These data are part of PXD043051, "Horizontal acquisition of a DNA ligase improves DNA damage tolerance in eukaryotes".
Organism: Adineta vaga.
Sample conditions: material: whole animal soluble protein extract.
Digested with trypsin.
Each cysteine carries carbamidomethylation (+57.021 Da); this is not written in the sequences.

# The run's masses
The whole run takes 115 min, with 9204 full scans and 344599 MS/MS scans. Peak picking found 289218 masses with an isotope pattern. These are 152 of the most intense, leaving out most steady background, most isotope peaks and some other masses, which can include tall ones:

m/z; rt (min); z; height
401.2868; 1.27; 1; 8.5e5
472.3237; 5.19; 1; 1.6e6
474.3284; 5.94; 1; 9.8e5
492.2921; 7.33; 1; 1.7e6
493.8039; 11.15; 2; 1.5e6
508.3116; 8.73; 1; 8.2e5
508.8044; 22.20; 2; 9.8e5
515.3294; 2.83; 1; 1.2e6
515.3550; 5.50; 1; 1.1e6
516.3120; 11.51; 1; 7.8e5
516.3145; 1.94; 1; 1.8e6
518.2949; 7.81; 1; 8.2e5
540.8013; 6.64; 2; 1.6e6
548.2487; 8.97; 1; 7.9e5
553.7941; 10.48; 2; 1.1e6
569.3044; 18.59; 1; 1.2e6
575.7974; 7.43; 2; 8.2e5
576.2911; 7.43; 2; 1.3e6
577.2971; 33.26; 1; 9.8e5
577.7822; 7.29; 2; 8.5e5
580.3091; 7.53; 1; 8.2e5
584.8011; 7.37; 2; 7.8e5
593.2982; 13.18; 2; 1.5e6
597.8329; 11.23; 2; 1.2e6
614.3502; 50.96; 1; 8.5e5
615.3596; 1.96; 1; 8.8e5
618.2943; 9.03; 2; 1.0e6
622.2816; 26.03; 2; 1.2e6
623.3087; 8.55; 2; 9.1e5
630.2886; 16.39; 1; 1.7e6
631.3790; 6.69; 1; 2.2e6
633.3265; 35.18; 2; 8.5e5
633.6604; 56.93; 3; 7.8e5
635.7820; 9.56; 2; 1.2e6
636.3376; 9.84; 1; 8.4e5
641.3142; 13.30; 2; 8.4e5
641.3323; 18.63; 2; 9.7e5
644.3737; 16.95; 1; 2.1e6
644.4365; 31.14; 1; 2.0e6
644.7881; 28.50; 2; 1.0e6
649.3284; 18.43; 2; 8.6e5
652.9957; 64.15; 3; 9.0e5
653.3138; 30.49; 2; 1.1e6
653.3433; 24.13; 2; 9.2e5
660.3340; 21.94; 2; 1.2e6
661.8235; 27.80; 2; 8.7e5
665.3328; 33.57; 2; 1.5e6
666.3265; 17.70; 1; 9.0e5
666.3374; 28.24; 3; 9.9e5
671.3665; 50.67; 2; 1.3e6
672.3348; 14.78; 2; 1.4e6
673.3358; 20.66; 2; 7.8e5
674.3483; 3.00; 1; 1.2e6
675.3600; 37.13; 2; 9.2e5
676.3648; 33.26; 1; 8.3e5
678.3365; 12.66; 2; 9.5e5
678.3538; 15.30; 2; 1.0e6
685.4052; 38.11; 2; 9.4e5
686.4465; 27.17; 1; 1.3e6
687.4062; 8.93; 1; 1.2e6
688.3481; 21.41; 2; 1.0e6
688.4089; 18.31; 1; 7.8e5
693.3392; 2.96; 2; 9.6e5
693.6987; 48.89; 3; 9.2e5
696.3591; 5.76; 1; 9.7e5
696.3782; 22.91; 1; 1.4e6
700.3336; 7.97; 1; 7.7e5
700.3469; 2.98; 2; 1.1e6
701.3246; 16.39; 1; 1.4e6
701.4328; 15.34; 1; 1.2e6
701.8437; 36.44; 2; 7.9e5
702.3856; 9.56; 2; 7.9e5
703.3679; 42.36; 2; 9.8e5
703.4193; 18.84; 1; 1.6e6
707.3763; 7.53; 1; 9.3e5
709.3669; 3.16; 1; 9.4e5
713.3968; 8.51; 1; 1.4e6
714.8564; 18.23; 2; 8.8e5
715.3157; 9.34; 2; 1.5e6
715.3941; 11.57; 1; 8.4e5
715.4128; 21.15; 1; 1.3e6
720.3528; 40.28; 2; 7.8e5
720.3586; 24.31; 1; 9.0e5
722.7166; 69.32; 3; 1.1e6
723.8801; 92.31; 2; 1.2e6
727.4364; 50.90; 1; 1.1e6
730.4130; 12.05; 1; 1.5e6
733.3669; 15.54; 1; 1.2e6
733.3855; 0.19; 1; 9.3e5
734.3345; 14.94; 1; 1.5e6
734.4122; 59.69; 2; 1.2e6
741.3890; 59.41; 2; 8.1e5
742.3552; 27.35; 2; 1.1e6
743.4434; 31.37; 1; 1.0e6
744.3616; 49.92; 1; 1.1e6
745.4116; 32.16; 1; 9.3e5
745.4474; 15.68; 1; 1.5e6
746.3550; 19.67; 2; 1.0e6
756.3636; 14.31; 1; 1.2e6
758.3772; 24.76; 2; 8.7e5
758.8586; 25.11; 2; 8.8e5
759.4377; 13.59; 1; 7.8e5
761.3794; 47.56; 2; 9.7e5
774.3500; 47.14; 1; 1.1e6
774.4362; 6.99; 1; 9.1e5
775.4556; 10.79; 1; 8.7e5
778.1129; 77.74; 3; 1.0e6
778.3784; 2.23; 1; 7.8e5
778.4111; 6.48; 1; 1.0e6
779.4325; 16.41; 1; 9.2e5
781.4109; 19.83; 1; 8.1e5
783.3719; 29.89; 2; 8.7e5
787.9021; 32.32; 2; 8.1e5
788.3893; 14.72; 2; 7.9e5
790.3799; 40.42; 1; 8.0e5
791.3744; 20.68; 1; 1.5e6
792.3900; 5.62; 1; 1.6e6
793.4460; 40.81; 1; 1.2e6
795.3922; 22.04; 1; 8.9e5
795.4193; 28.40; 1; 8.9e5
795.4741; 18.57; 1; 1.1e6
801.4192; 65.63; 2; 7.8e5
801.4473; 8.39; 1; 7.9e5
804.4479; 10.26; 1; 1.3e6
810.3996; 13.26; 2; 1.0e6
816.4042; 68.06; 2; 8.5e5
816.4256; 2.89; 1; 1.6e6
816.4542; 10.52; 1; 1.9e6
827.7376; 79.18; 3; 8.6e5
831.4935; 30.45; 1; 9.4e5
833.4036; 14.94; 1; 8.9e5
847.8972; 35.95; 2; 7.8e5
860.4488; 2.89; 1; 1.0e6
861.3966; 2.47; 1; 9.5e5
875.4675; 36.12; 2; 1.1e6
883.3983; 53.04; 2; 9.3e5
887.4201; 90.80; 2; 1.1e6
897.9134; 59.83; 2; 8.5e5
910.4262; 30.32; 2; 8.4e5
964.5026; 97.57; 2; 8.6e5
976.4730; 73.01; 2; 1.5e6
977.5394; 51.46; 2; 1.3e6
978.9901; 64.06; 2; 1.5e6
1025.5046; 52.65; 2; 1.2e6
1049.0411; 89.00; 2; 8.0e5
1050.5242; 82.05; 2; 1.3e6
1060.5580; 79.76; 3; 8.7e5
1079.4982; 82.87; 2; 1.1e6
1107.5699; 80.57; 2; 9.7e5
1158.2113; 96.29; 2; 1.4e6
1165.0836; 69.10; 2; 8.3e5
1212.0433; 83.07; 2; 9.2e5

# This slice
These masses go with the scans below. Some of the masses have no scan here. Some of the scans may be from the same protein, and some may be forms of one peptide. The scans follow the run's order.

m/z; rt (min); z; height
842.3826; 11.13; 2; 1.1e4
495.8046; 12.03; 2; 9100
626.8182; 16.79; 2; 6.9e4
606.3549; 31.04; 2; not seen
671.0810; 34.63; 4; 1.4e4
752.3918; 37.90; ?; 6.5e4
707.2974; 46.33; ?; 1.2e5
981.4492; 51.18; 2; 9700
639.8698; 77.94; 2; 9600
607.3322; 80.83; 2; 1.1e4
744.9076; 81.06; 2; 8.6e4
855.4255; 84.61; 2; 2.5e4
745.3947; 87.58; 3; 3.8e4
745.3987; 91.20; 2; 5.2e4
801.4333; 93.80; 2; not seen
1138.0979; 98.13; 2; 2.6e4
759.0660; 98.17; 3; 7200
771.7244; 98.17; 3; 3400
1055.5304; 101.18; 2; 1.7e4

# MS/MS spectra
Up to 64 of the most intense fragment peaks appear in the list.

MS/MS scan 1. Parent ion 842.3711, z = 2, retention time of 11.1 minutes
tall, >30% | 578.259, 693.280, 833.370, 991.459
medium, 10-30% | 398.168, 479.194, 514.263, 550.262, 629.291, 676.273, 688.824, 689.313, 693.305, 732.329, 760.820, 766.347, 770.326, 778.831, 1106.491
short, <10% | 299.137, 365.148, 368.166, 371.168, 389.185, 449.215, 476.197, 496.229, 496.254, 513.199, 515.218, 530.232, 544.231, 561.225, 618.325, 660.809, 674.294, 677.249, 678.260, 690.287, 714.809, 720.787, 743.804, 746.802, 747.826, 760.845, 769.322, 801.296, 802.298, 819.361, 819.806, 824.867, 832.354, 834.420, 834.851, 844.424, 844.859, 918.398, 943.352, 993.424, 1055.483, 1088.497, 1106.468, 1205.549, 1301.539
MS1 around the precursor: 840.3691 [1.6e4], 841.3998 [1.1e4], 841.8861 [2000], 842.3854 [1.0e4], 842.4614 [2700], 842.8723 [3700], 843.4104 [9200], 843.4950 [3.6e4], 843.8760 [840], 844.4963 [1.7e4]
Top hit: no peptide assigned

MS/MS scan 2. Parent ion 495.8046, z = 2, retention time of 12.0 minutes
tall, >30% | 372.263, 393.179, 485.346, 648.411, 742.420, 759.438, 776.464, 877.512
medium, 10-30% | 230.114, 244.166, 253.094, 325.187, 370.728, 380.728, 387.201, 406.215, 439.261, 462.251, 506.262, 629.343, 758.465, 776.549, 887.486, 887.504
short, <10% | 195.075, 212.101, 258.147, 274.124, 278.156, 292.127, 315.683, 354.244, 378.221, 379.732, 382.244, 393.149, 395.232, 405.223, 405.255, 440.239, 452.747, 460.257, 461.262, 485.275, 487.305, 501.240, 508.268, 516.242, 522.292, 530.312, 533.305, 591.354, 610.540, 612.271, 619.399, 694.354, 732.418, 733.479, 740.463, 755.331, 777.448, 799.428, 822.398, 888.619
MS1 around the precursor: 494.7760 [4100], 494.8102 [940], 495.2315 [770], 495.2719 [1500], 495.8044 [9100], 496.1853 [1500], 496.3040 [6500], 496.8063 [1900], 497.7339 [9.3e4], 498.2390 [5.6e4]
Top hit: ITQYLKPK
Match confidence: almost certain, 99%
Source protein: HMG box domain-containing protein (EDS130_LOCUS9920, A0A813ZR42, Adineta ricciae)
Ions assigned: 230.114 is int TQ, 244.166 is y2, 292.127 is int QY, 325.187 is b3-H2O, 372.263 is y3, 393.179 is int TQY, 439.261 is y7^2+, 485.346 is y4, 506.262 is b4, 648.411 is y5, 759.438 is y6-NH3, 776.464 is y6, 877.512 is y7

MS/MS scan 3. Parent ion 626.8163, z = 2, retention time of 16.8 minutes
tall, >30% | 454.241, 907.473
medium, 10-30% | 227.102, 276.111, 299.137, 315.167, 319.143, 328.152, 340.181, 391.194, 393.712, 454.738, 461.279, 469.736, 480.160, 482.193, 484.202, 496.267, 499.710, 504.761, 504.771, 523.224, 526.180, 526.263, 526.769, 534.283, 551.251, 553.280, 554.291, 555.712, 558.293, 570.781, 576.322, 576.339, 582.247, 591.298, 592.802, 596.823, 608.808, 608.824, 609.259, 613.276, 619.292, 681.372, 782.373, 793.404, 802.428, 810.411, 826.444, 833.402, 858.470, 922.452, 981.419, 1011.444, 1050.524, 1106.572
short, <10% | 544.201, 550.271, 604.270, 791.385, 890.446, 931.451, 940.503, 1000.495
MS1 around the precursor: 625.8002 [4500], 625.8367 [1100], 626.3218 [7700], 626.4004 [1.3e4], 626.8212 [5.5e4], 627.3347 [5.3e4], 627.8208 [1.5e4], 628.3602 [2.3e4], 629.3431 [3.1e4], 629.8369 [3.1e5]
Top hit: no reliable match

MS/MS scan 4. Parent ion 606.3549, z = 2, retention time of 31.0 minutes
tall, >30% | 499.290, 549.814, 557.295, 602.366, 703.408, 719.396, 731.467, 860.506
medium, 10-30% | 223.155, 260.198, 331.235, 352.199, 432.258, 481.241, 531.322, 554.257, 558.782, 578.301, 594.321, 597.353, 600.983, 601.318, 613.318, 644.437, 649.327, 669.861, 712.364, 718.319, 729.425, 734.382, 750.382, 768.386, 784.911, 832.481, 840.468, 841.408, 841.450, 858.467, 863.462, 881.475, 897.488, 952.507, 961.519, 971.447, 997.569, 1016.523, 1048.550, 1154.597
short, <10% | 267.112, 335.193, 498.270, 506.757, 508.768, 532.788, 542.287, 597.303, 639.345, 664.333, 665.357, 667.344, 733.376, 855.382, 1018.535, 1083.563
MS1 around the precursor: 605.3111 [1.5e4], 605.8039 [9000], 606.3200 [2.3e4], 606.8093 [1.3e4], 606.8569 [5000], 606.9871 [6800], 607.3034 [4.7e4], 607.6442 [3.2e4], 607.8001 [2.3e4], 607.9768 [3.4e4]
Top hit: LTHESVTIALK
Match confidence: almost certain, 99%
Source protein: Small nuclear ribonucleoprotein Sm D1 (EDS130_LOCUS9624, A0A815ZTF2, Adineta ricciae)
Ions assigned: 260.198 is y2, 331.235 is y3, 352.199 is b3, 481.241 is b4, 499.290 is y9^2+, 549.814 is y10^2+, 597.353 is precursor-H2O^2+, 639.345 is a6, 644.437 is y6, 649.327 is b6-H2O, 667.344 is b6, 731.467 is y7, 750.382 is b7-H2O, 768.386 is b7, 860.506 is y8, 863.462 is b8-H2O, 881.475 is b8, 952.507 is b9, 997.569 is y9

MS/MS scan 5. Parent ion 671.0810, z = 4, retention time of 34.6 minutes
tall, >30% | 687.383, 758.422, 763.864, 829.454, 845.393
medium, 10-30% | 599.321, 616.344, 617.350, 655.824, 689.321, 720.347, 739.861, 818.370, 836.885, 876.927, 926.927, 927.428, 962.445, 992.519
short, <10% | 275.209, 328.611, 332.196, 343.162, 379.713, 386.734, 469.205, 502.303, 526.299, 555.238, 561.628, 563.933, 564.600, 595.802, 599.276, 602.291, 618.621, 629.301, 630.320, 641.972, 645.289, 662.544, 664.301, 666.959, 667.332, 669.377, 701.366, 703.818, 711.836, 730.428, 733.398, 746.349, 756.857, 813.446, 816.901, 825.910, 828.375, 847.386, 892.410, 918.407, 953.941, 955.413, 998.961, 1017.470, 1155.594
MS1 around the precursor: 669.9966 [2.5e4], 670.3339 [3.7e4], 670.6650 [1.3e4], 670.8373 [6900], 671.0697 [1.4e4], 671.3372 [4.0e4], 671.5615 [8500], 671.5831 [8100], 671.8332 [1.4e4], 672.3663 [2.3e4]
Top hit: KPLYNAAAYYAEIN(deam)KQEHNENAK picked at isotope +1
Match confidence: less likely, 35%
Other possibilities: KPLYNAAAYYAEINKQEHN(deam)ENAK picked at isotope +1 [less likely, 30%]; KPLYNAAAYYAEINKQ(deam)EHNENAK picked at isotope +1 [less likely, 10%]; KPLYNAAAYYAEINKQEHNENAK picked at isotope +2 [less likely, 5%]
Source protein: HMG box domain-containing protein (EDS130_LOCUS9920, A0A813ZR42, Adineta ricciae)
Ions assigned for the leading candidate: 332.196 is y3, 379.713 is b7^2+, 469.205 is int AAYY, 502.303 is b4, 599.321 is b5-NH3, 616.344 is b5, 617.350 is b5 M+1, 669.377 is b6-H2O, 687.383 is b6, 730.428 is a7, 758.422 is b7, 829.454 is b8, 845.393 is b22^3+, 992.519 is b9, 1155.594 is b10

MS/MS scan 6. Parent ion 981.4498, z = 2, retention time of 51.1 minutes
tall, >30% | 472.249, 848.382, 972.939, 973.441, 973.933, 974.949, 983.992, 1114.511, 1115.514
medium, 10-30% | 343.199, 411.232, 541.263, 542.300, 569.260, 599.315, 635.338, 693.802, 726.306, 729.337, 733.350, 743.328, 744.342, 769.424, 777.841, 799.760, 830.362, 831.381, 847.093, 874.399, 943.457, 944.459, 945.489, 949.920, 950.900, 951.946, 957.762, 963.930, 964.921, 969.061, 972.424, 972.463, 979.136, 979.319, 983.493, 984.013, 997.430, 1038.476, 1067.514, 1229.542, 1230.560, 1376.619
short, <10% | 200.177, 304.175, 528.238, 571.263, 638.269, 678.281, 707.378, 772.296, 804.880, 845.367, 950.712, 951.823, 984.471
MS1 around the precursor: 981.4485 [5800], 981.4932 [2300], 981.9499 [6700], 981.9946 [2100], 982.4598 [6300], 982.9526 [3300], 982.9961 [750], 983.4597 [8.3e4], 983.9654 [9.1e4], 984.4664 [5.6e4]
Top hit: KVDENFDGTLNYDEFR
Match confidence: more likely than not, 70%
Source protein: EF-hand domain-containing protein (BJG266_LOCUS16215, A0A814H8B8, Adineta steineri), if the peptide is right
Ions assigned: 200.177 is a2, 304.175 is y2-H2O, 343.199 is b3, 472.249 is b4, 569.260 is b5-NH3, 733.350 is b6, 830.362 is b7-H2O, 848.382 is b7, 972.424 is precursor-H2O^2+, 972.939 is precursor-NH3^2+, 973.441 is precursor-NH3^2+ M+1, 1114.511 is y9, 1115.514 is y9 M+1, 1229.542 is y10, 1376.619 is y11

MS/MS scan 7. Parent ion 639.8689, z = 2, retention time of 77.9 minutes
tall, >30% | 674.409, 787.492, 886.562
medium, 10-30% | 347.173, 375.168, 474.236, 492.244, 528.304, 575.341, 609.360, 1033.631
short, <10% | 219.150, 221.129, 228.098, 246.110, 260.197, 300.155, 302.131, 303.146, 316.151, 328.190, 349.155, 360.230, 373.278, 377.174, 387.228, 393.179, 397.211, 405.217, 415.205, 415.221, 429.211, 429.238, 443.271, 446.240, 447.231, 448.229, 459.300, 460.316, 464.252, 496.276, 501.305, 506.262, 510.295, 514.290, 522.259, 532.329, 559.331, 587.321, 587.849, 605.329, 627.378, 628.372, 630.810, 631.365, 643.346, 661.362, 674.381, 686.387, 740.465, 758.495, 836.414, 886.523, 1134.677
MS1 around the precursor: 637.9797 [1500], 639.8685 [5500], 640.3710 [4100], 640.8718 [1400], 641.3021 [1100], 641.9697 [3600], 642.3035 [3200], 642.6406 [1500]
Top hit: SGTFVLVDSILK
Match confidence: almost certain, 99%
Source protein: protein-tyrosine-phosphatase (BJG266_LOCUS27288, A0A815R9Z5, Adineta steineri)
Ions assigned: 228.098 is b3-H2O, 246.110 is b3, 260.197 is y2, 316.151 is int DSI, 360.230 is int FVL, 373.278 is y3, 375.168 is b4-H2O, 393.179 is b4, 415.221 is int LVDS, 429.238 is int DSIL, 459.300 is int FVLV, 460.316 is y4, 464.252 is a5, 474.236 is b5-H2O, 492.244 is b5, 559.331 is y10-NH3^2+, 575.341 is y5, 587.321 is b6-H2O, 605.329 is b6, 674.409 is y6, 686.387 is b7-H2O, 787.492 is y7, 886.562 is y8, 1033.631 is y9, 1134.677 is y10

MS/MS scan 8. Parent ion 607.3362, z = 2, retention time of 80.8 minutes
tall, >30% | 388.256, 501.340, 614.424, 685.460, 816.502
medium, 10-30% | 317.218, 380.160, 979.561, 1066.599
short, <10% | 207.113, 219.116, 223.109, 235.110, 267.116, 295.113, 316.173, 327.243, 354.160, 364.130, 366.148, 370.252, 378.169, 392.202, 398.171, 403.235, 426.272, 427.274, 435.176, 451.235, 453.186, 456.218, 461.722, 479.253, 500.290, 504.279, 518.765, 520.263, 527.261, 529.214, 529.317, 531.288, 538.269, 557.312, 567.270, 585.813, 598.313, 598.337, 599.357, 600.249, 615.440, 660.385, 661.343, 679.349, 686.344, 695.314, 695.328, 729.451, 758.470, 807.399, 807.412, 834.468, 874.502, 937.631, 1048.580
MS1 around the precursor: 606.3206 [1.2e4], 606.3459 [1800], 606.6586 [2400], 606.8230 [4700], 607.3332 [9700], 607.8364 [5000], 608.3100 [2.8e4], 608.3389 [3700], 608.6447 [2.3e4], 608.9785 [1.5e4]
Top hit: FSYMAIIAGLK
Match confidence: almost certain, 99%
Source protein: protein-tyrosine-phosphatase (BJG266_LOCUS27288, A0A815R9Z5, Adineta steineri)
Ions assigned: 207.113 is a2, 235.110 is b2, 267.116 is int YM-CO, 295.113 is int YM, 317.218 is y3, 366.148 is int YMA, 380.160 is b3-H2O, 388.256 is y4, 398.171 is b3, 501.340 is y5, 529.214 is b4, 598.337 is precursor-H2O^2+, 600.249 is b5, 614.424 is y6, 685.460 is y7, 695.328 is b6-H2O, 816.502 is y8, 979.561 is y9, 1048.580 is y10-H2O, 1066.599 is y10

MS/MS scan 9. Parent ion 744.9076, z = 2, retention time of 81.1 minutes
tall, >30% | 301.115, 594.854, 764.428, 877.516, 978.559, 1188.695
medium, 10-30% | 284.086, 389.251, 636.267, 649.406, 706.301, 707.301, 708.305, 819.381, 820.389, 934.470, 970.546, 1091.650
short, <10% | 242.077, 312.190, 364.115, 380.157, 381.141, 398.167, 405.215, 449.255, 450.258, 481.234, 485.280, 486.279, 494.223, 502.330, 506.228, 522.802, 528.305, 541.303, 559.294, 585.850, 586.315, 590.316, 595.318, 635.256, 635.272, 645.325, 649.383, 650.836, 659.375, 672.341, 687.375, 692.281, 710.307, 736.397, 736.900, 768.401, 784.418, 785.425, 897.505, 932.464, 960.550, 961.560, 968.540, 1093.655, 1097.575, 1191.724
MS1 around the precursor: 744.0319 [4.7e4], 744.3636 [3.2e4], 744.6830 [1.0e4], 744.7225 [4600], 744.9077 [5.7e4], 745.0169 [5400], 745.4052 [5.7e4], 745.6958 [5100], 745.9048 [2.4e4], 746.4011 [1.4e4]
Top hit: NGEPITLDFITIR
Match confidence: almost certain, 99%
Source protein: Small nuclear ribonucleoprotein Sm D1 (EDS130_LOCUS9624, A0A815ZTF2, Adineta ricciae)
Ions assigned: 284.086 is b3-NH3, 301.115 is b3, 312.190 is int PIT, 380.157 is b4-H2O, 381.141 is b4-NH3, 389.251 is y3, 398.167 is b4, 494.223 is b5-NH3, 502.330 is y4, 585.850 is y10-H2O^2+, 594.854 is y10^2+, 649.406 is y5, 659.375 is y11^2+, 687.375 is int PITLDF, 736.397 is precursor-NH3^2+, 736.900 is precursor-NH3^2+ M+1, 764.428 is y6, 877.516 is y7, 960.550 is y8-H2O, 961.560 is y8-H2O M+1, 978.559 is y8, 1091.650 is y9, 1188.695 is y10

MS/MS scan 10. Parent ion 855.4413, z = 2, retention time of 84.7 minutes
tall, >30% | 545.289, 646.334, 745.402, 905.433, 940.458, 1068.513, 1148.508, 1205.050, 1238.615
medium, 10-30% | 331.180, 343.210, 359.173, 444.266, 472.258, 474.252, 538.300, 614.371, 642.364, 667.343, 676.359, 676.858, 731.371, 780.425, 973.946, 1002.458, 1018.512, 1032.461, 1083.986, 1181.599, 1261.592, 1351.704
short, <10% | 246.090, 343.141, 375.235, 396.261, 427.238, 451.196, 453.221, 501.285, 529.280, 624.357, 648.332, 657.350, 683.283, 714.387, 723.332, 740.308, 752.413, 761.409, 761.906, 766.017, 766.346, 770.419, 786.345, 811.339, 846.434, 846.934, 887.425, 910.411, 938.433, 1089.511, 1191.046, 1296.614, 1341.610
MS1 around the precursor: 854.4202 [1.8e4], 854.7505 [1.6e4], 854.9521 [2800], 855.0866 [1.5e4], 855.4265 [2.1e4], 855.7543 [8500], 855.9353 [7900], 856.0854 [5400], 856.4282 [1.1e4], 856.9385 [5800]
Top hit: GMGLLGLQCIEYLSR
Match confidence: almost certain, 99%
Source protein: ELMO domain-containing protein (EDS130_LOCUS8634, A0A814M3B8, Adineta ricciae)
Ions assigned: 246.090 is b3, 331.180 is a4, 359.173 is b4, 375.235 is y3, 444.266 is a5, 472.258 is b5, 501.285 is a6, 529.280 is b6, 538.300 is y4, 614.371 is a7, 624.357 is b7-H2O, 642.364 is b7, 667.343 is y5, 676.359 is y11^2+, 676.858 is y11^2+ M+1, 752.413 is b8-H2O, 761.409 is y13^2+, 761.906 is y13^2+ M+1, 770.419 is b8, 780.425 is y6, 846.434 is precursor-H2O^2+, 846.934 is precursor-NH3^2+, 940.458 is y7, 1068.513 is y8, 1181.599 is y9, 1238.615 is y10, 1351.704 is y11

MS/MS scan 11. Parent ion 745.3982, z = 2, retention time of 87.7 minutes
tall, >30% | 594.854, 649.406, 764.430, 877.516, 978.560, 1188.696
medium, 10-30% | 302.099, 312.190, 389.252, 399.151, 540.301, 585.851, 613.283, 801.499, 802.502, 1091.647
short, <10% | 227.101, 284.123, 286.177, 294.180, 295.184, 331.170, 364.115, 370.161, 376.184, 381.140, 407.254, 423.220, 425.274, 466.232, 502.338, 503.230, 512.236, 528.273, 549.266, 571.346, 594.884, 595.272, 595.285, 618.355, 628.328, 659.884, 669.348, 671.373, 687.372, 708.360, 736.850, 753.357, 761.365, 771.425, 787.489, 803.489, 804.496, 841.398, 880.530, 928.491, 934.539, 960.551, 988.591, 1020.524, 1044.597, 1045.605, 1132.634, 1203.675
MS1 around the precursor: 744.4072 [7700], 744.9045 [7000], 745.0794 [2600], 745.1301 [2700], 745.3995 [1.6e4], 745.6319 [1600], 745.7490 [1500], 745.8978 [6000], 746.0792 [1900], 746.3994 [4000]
Relative to scan 9, the neutral mass is about 0.98 Da heavier. Shared peaks include that scan's y4, y5, y6, y7, y8, y9, y10 and y10^2+. Moved by the same mass: scan 9's b3 to 302.099, b4 to 399.151.
Top hit: N(deam)GEPITLDFITIR
Match confidence: almost certain, 98%
Source protein: Small nuclear ribonucleoprotein Sm D1 (EDS130_LOCUS9624, A0A815ZTF2, Adineta ricciae)
Ions assigned: 227.101 is int EP, 284.123 is int GEP, 294.180 is int PIT-H2O, 302.099 is b3, 312.190 is int PIT, 381.140 is b4-H2O, 389.252 is y3, 399.151 is b4, 425.274 is int PITL, 502.338 is y4, 512.236 is b5, 540.301 is int PITLD, 585.851 is y10-H2O^2+, 594.854 is y10^2+, 595.272 is b6-H2O, 613.283 is b6, 649.406 is y5, 687.372 is int PITLDF, 708.360 is b7-H2O, 764.430 is y6, 841.398 is b8, 877.516 is y7, 960.551 is y8-H2O, 978.560 is y8, 1091.647 is y9, 1188.696 is y10

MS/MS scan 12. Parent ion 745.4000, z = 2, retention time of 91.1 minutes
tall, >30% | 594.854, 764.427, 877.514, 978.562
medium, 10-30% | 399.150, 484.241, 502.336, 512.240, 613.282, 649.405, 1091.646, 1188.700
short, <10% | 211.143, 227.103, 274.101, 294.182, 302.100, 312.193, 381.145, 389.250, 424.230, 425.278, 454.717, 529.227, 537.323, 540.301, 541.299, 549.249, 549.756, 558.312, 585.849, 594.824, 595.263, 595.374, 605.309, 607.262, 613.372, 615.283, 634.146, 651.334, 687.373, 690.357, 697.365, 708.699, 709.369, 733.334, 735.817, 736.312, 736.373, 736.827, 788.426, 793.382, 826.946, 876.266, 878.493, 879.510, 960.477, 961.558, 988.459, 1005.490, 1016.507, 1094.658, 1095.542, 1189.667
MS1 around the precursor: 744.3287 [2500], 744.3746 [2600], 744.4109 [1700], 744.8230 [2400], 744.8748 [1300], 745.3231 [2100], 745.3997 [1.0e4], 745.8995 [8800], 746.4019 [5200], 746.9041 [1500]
Same precursor as scan 11, but 3 min later. Recurring here: that scan's y4, y5, y6, y7, y8, y9, y10 and y10^2+.
Top hit: N(deam)GEPITLDFITIR
Match confidence: almost certain, 98%
Source protein: Small nuclear ribonucleoprotein Sm D1 (EDS130_LOCUS9624, A0A815ZTF2, Adineta ricciae)
Ions assigned: 211.143 is int PI, 227.103 is int EP, 274.101 is a3, 294.182 is int PIT-H2O, 302.100 is b3, 312.193 is int PIT, 381.145 is b4-H2O, 389.250 is y3, 399.150 is b4, 425.278 is int PITL, 484.241 is a5, 502.336 is y4, 512.240 is b5, 537.323 is y9-H2O^2+, 540.301 is int PITLD, 585.849 is y10-H2O^2+, 594.854 is y10^2+, 613.282 is b6, 649.405 is y5, 687.373 is int PITLDF, 764.427 is y6, 877.514 is y7, 978.562 is y8, 988.459 is b9, 1091.646 is y9, 1188.700 is y10

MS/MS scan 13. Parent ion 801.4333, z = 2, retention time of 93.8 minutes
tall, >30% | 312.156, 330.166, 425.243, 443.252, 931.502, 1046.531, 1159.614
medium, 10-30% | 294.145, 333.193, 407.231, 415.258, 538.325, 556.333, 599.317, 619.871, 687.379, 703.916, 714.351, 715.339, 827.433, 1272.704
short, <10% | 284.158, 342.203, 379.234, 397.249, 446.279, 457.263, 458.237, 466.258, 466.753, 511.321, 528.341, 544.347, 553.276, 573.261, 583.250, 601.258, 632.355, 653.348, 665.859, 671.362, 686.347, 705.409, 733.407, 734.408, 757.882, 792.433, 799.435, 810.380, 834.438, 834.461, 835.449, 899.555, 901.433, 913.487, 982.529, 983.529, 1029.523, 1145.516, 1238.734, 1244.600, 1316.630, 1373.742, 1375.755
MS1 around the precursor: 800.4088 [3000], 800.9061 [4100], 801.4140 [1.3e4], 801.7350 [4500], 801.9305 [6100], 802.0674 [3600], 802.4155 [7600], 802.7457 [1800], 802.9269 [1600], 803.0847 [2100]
Top hit: EVTIIDPTTWIWK
Match confidence: almost certain, 99%
Source protein: N-acetyltransferase domain-containing protein (IZO911_LOCUS39385, A0A818UJ22, Adineta steineri)
Ions assigned: 312.156 is b3-H2O, 330.166 is b3, 333.193 is y2, 342.203 is int IID, 415.258 is a4, 425.243 is b4-H2O, 443.252 is b4, 446.279 is y3, 466.258 is y7^2+, 528.341 is a5, 538.325 is b5-H2O, 556.333 is b5, 599.317 is int PTTWI, 632.355 is y4, 653.348 is b6-H2O, 671.362 is b6, 687.379 is y11^2+, 733.407 is y5, 792.433 is precursor-H2O^2+, 834.461 is y6, 913.487 is y7-H2O, 931.502 is y7, 1046.531 is y8, 1159.614 is y9, 1272.704 is y10, 1373.742 is y11

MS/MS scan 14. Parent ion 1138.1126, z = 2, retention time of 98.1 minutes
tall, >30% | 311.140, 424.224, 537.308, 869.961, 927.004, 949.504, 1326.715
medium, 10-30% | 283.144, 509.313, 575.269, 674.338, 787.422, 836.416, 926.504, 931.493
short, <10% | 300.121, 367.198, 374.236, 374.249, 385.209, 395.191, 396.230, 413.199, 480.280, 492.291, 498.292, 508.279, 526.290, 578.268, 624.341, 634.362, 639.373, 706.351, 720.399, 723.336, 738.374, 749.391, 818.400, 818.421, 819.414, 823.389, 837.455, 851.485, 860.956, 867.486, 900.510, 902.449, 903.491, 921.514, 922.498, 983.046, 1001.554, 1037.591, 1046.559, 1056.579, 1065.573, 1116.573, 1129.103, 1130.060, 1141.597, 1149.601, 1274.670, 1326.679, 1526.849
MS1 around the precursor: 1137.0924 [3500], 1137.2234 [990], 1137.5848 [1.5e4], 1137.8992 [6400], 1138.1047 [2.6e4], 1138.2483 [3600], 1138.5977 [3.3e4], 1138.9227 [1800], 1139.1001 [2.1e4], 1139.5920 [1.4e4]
Top hit: YFILPDSLPLDTLLVDDTPK
Match confidence: almost certain, 99%
Source protein: Small nuclear ribonucleoprotein Sm D1 (EDS130_LOCUS9624, A0A815ZTF2, Adineta ricciae)
Ions assigned: 283.144 is a2, 300.121 is int PDS, 311.140 is b2, 396.230 is a3, 424.224 is b3, 509.313 is a4, 537.308 is b4, 575.269 is y5, 634.362 is b5, 674.338 is y6, 720.399 is y13^2+, 749.391 is b6, 787.422 is y7, 836.416 is b7, 860.956 is y16-H2O^2+, 869.961 is y16^2+, 900.510 is y8, 921.514 is a8, 926.504 is y17^2+, 927.004 is y17^2+ M+1, 931.493 is b8-H2O, 949.504 is b8, 983.046 is y18^2+, 1001.554 is y9, 1046.559 is b9, 1056.579 is y19^2+, 1116.573 is y10, 1129.103 is precursor-H2O^2+, 1274.670 is b11, 1326.715 is y12, 1526.849 is y14

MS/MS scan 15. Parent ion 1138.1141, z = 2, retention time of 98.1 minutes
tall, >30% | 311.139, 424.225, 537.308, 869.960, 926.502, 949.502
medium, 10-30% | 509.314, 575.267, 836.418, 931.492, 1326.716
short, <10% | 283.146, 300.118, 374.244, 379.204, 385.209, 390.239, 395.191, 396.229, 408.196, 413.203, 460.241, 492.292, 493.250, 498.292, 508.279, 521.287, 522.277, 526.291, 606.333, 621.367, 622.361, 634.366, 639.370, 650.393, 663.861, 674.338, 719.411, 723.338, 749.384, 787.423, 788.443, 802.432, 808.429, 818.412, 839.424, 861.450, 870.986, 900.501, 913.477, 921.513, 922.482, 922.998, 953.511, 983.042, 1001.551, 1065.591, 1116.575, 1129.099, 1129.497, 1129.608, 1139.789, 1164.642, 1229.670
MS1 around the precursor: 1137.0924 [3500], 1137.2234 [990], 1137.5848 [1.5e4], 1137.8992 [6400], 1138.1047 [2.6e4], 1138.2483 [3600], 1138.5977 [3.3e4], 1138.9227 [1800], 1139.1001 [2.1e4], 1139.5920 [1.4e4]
The same precursor as scan 14 and at about the same time. The peaks in common include that scan's y7, y8, y9, y10, y12, y16^2+, y17^2+ and y18^2+.
Top hit: YFILPDSLPLDTLLVDDTPK
Match confidence: almost certain, 99%
Source protein: Small nuclear ribonucleoprotein Sm D1 (EDS130_LOCUS9624, A0A815ZTF2, Adineta ricciae)
Ions assigned: 283.146 is a2, 300.118 is int PDS, 311.139 is b2, 374.244 is int FIL, 396.229 is a3, 413.203 is int LPDS, 424.225 is b3, 460.241 is y4, 509.314 is a4, 537.308 is b4, 575.267 is y5, 606.333 is y11-H2O^2+, 634.366 is b5, 663.861 is y12^2+, 674.338 is y6, 749.384 is b6, 787.423 is y7, 808.429 is a7, 818.412 is b7-H2O, 836.418 is b7, 861.450 is y16-NH3^2+, 869.960 is y16^2+, 900.501 is y8, 921.513 is a8, 926.502 is y17^2+, 931.492 is b8-H2O, 949.502 is b8, 983.042 is y18^2+, 1001.551 is y9, 1116.575 is y10, 1129.099 is precursor-H2O^2+, 1129.608 is precursor-NH3^2+, 1229.670 is y11, 1326.716 is y12

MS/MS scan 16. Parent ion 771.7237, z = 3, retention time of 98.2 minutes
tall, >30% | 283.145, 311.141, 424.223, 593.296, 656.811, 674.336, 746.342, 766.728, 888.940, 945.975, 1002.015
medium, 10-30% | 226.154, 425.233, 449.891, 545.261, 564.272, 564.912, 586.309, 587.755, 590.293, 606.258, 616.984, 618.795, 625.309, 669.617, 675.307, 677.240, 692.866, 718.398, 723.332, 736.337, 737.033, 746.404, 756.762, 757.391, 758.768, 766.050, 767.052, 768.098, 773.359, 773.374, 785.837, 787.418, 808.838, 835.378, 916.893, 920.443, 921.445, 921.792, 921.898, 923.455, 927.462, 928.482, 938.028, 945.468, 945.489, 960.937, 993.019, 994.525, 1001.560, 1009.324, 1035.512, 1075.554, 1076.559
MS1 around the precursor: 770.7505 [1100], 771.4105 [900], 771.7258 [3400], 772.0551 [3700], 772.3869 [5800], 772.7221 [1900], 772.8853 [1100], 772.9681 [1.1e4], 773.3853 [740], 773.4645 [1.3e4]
Top hit: YFILPDSLPLDTLLVDDTPK, carrying a calcium ion in place of two protons (+37.947 Da) at an undetermined site
Match confidence: about even, 40%
Source protein: Small nuclear ribonucleoprotein Sm D1 (EDS130_LOCUS9624, A0A815ZTF2, Adineta ricciae), if the peptide is right
Ions assigned: 226.154 is y2-H2O, 283.145 is a2, 311.141 is b2, 424.223 is b3, 674.336 is y6, 766.050 is precursor-NH3^3+, 787.418 is y7, 888.940 is y16^2+, 945.468 is y17^2+, 993.019 is y18-H2O^2+, 1001.560 is y9, 1002.015 is y18^2+, 1075.554 is y19^2+

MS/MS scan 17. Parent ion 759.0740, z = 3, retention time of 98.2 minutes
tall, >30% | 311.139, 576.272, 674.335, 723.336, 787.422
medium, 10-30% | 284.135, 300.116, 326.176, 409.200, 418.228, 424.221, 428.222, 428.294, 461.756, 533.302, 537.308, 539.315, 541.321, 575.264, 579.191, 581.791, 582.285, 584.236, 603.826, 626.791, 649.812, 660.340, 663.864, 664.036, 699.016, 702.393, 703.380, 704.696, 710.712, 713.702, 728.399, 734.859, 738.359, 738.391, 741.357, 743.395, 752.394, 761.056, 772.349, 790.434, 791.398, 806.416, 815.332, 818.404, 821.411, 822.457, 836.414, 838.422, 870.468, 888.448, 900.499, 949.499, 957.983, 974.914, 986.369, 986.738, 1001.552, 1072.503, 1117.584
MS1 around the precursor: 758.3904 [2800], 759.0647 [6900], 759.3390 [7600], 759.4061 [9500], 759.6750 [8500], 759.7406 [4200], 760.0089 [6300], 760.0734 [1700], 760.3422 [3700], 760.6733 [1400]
The same neutral mass as scan 14, in a different charge state and at about the same time. The peaks in common include scan 14's b4, b7, b8, y5, y6, y7, y8 and y9.
Top hit: YFILPDSLPLDTLLVDDTPK
Match confidence: almost certain, 99%
Source protein: Small nuclear ribonucleoprotein Sm D1 (EDS130_LOCUS9624, A0A815ZTF2, Adineta ricciae)
Ions assigned: 300.116 is int PDS, 311.139 is b2, 424.221 is b3, 537.308 is b4, 575.264 is y5, 663.864 is y12^2+, 674.335 is y6, 787.422 is y7, 818.404 is b7-H2O, 836.414 is b7, 900.499 is y8, 949.499 is b8, 1001.552 is y9

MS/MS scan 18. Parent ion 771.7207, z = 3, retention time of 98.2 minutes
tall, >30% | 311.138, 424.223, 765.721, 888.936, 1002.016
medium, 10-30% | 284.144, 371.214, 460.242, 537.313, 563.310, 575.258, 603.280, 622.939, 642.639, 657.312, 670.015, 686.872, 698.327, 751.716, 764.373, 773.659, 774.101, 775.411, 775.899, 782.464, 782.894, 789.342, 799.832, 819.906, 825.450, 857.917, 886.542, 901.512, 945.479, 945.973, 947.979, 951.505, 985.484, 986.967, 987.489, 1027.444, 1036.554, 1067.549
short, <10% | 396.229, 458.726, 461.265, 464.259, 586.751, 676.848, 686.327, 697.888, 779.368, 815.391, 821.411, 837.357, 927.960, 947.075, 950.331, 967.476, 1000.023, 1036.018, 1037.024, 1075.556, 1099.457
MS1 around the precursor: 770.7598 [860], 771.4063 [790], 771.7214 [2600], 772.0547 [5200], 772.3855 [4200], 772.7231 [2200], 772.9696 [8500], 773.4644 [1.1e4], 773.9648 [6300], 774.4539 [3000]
Top hit: YFILPDSLPLDTLLVDDTPK plus a calcium ion in place of two protons (+37.947 Da), site not determined
Match confidence: about even, 40%
Source protein: Small nuclear ribonucleoprotein Sm D1 (EDS130_LOCUS9624, A0A815ZTF2, Adineta ricciae), if the peptide is right
Ions assigned: 311.138 is b2, 396.229 is a3, 424.223 is b3, 460.242 is y4, 537.313 is b4, 657.312 is y6-NH3, 765.721 is precursor-H2O^3+, 782.894 is y14^2+, 888.936 is y16^2+, 945.479 is y17^2+, 945.973 is y17^2+ M+1, 1002.016 is y18^2+, 1075.556 is y19^2+

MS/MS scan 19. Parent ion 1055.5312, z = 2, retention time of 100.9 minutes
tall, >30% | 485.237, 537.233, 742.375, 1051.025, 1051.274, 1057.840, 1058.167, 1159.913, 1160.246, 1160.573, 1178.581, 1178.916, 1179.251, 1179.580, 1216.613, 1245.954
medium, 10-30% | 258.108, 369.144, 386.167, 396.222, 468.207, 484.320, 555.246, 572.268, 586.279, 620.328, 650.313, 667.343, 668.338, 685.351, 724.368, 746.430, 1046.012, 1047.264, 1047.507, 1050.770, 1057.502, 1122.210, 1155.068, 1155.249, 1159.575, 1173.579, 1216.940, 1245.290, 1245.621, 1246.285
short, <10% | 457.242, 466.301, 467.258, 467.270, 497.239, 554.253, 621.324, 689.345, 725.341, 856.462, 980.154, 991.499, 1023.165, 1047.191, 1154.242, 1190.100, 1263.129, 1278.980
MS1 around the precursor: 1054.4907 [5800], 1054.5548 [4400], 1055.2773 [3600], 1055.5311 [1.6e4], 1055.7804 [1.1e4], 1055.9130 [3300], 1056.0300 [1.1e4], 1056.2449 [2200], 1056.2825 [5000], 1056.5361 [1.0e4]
Top hit: none found
A peptide near this m/z would explain some peaks: QEQVSLGPQIAEGELNFGVAHIYASFNDTFVHVTDLSGK, 4+, precursor 1055.28. Ions: 258.108 is b2, 386.167 is b3, 485.237 is b4, 572.268 is b5, 620.328 is y6, 685.351 is b6, 742.375 is b7

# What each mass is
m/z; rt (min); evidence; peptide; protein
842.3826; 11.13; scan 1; unassigned; -
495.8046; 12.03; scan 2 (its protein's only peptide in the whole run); ITQYLKPK; HMG box domain-containing protein (A0A813ZR42) (rests on one peptide)
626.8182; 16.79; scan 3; unassigned; -
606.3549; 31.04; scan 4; LTHESVTIALK; Small nuclear ribonucleoprotein Sm D1 (A0A815ZTF2)
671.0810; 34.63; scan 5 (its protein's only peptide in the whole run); KPLYNAAAYYAEIN(deam)KQEHNENAK picked at isotope +1 (uncertain); HMG box domain-containing protein (A0A813ZR42) (rests on one peptide)
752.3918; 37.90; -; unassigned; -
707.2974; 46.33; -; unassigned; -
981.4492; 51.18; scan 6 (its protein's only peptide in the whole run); KVDENFDGTLNYDEFR (uncertain); EF-hand domain-containing protein (A0A814H8B8), if the peptide is right (rests on one peptide)
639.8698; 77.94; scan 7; SGTFVLVDSILK; protein-tyrosine-phosphatase (A0A815R9Z5)
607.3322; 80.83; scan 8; FSYMAIIAGLK; protein-tyrosine-phosphatase (A0A815R9Z5)
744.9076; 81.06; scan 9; NGEPITLDFITIR; Small nuclear ribonucleoprotein Sm D1 (A0A815ZTF2)
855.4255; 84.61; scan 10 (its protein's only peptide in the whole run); GMGLLGLQCIEYLSR; ELMO domain-containing protein (A0A814M3B8) (rests on one peptide)
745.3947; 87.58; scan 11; N(deam)GEPITLDFITIR; Small nuclear ribonucleoprotein Sm D1 (A0A815ZTF2)
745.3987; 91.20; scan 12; N(deam)GEPITLDFITIR; Small nuclear ribonucleoprotein Sm D1 (A0A815ZTF2)
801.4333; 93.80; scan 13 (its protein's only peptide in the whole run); EVTIIDPTTWIWK; N-acetyltransferase domain-containing protein (A0A818UJ22) (rests on one peptide)
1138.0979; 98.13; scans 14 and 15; YFILPDSLPLDTLLVDDTPK; Small nuclear ribonucleoprotein Sm D1 (A0A815ZTF2)
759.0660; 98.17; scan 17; YFILPDSLPLDTLLVDDTPK; Small nuclear ribonucleoprotein Sm D1 (A0A815ZTF2)
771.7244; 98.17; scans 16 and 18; YFILPDSLPLDTLLVDDTPK plus a calcium ion in place of two protons (+37.947 Da), site not determined (only a guess); Small nuclear ribonucleoprotein Sm D1 (A0A815ZTF2), if the peptide is right
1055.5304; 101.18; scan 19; unassigned; -

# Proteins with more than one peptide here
- Scans 2 and 5: 2 peptides of HMG box domain-containing protein (EDS130_LOCUS9920, A0A813ZR42, Adineta ricciae). These scans cover residues 111-133 and 422-429 of its 562 residues.
- Scans 4, 9, 11, 12, 14, 15 and 17: 3 peptides of Small nuclear ribonucleoprotein Sm D1 (EDS130_LOCUS9624, A0A815ZTF2, Adineta ricciae). These scans cover residues 10-20, 49-61 and 67-86 of its 130 residues. Scans 16 and 18 may belong here too.
- Scans 7 and 8: 2 peptides of protein-tyrosine-phosphatase (BJG266_LOCUS27288, A0A815R9Z5, Adineta steineri). These scans cover residues 228-239 and 275-285 of its 424 residues.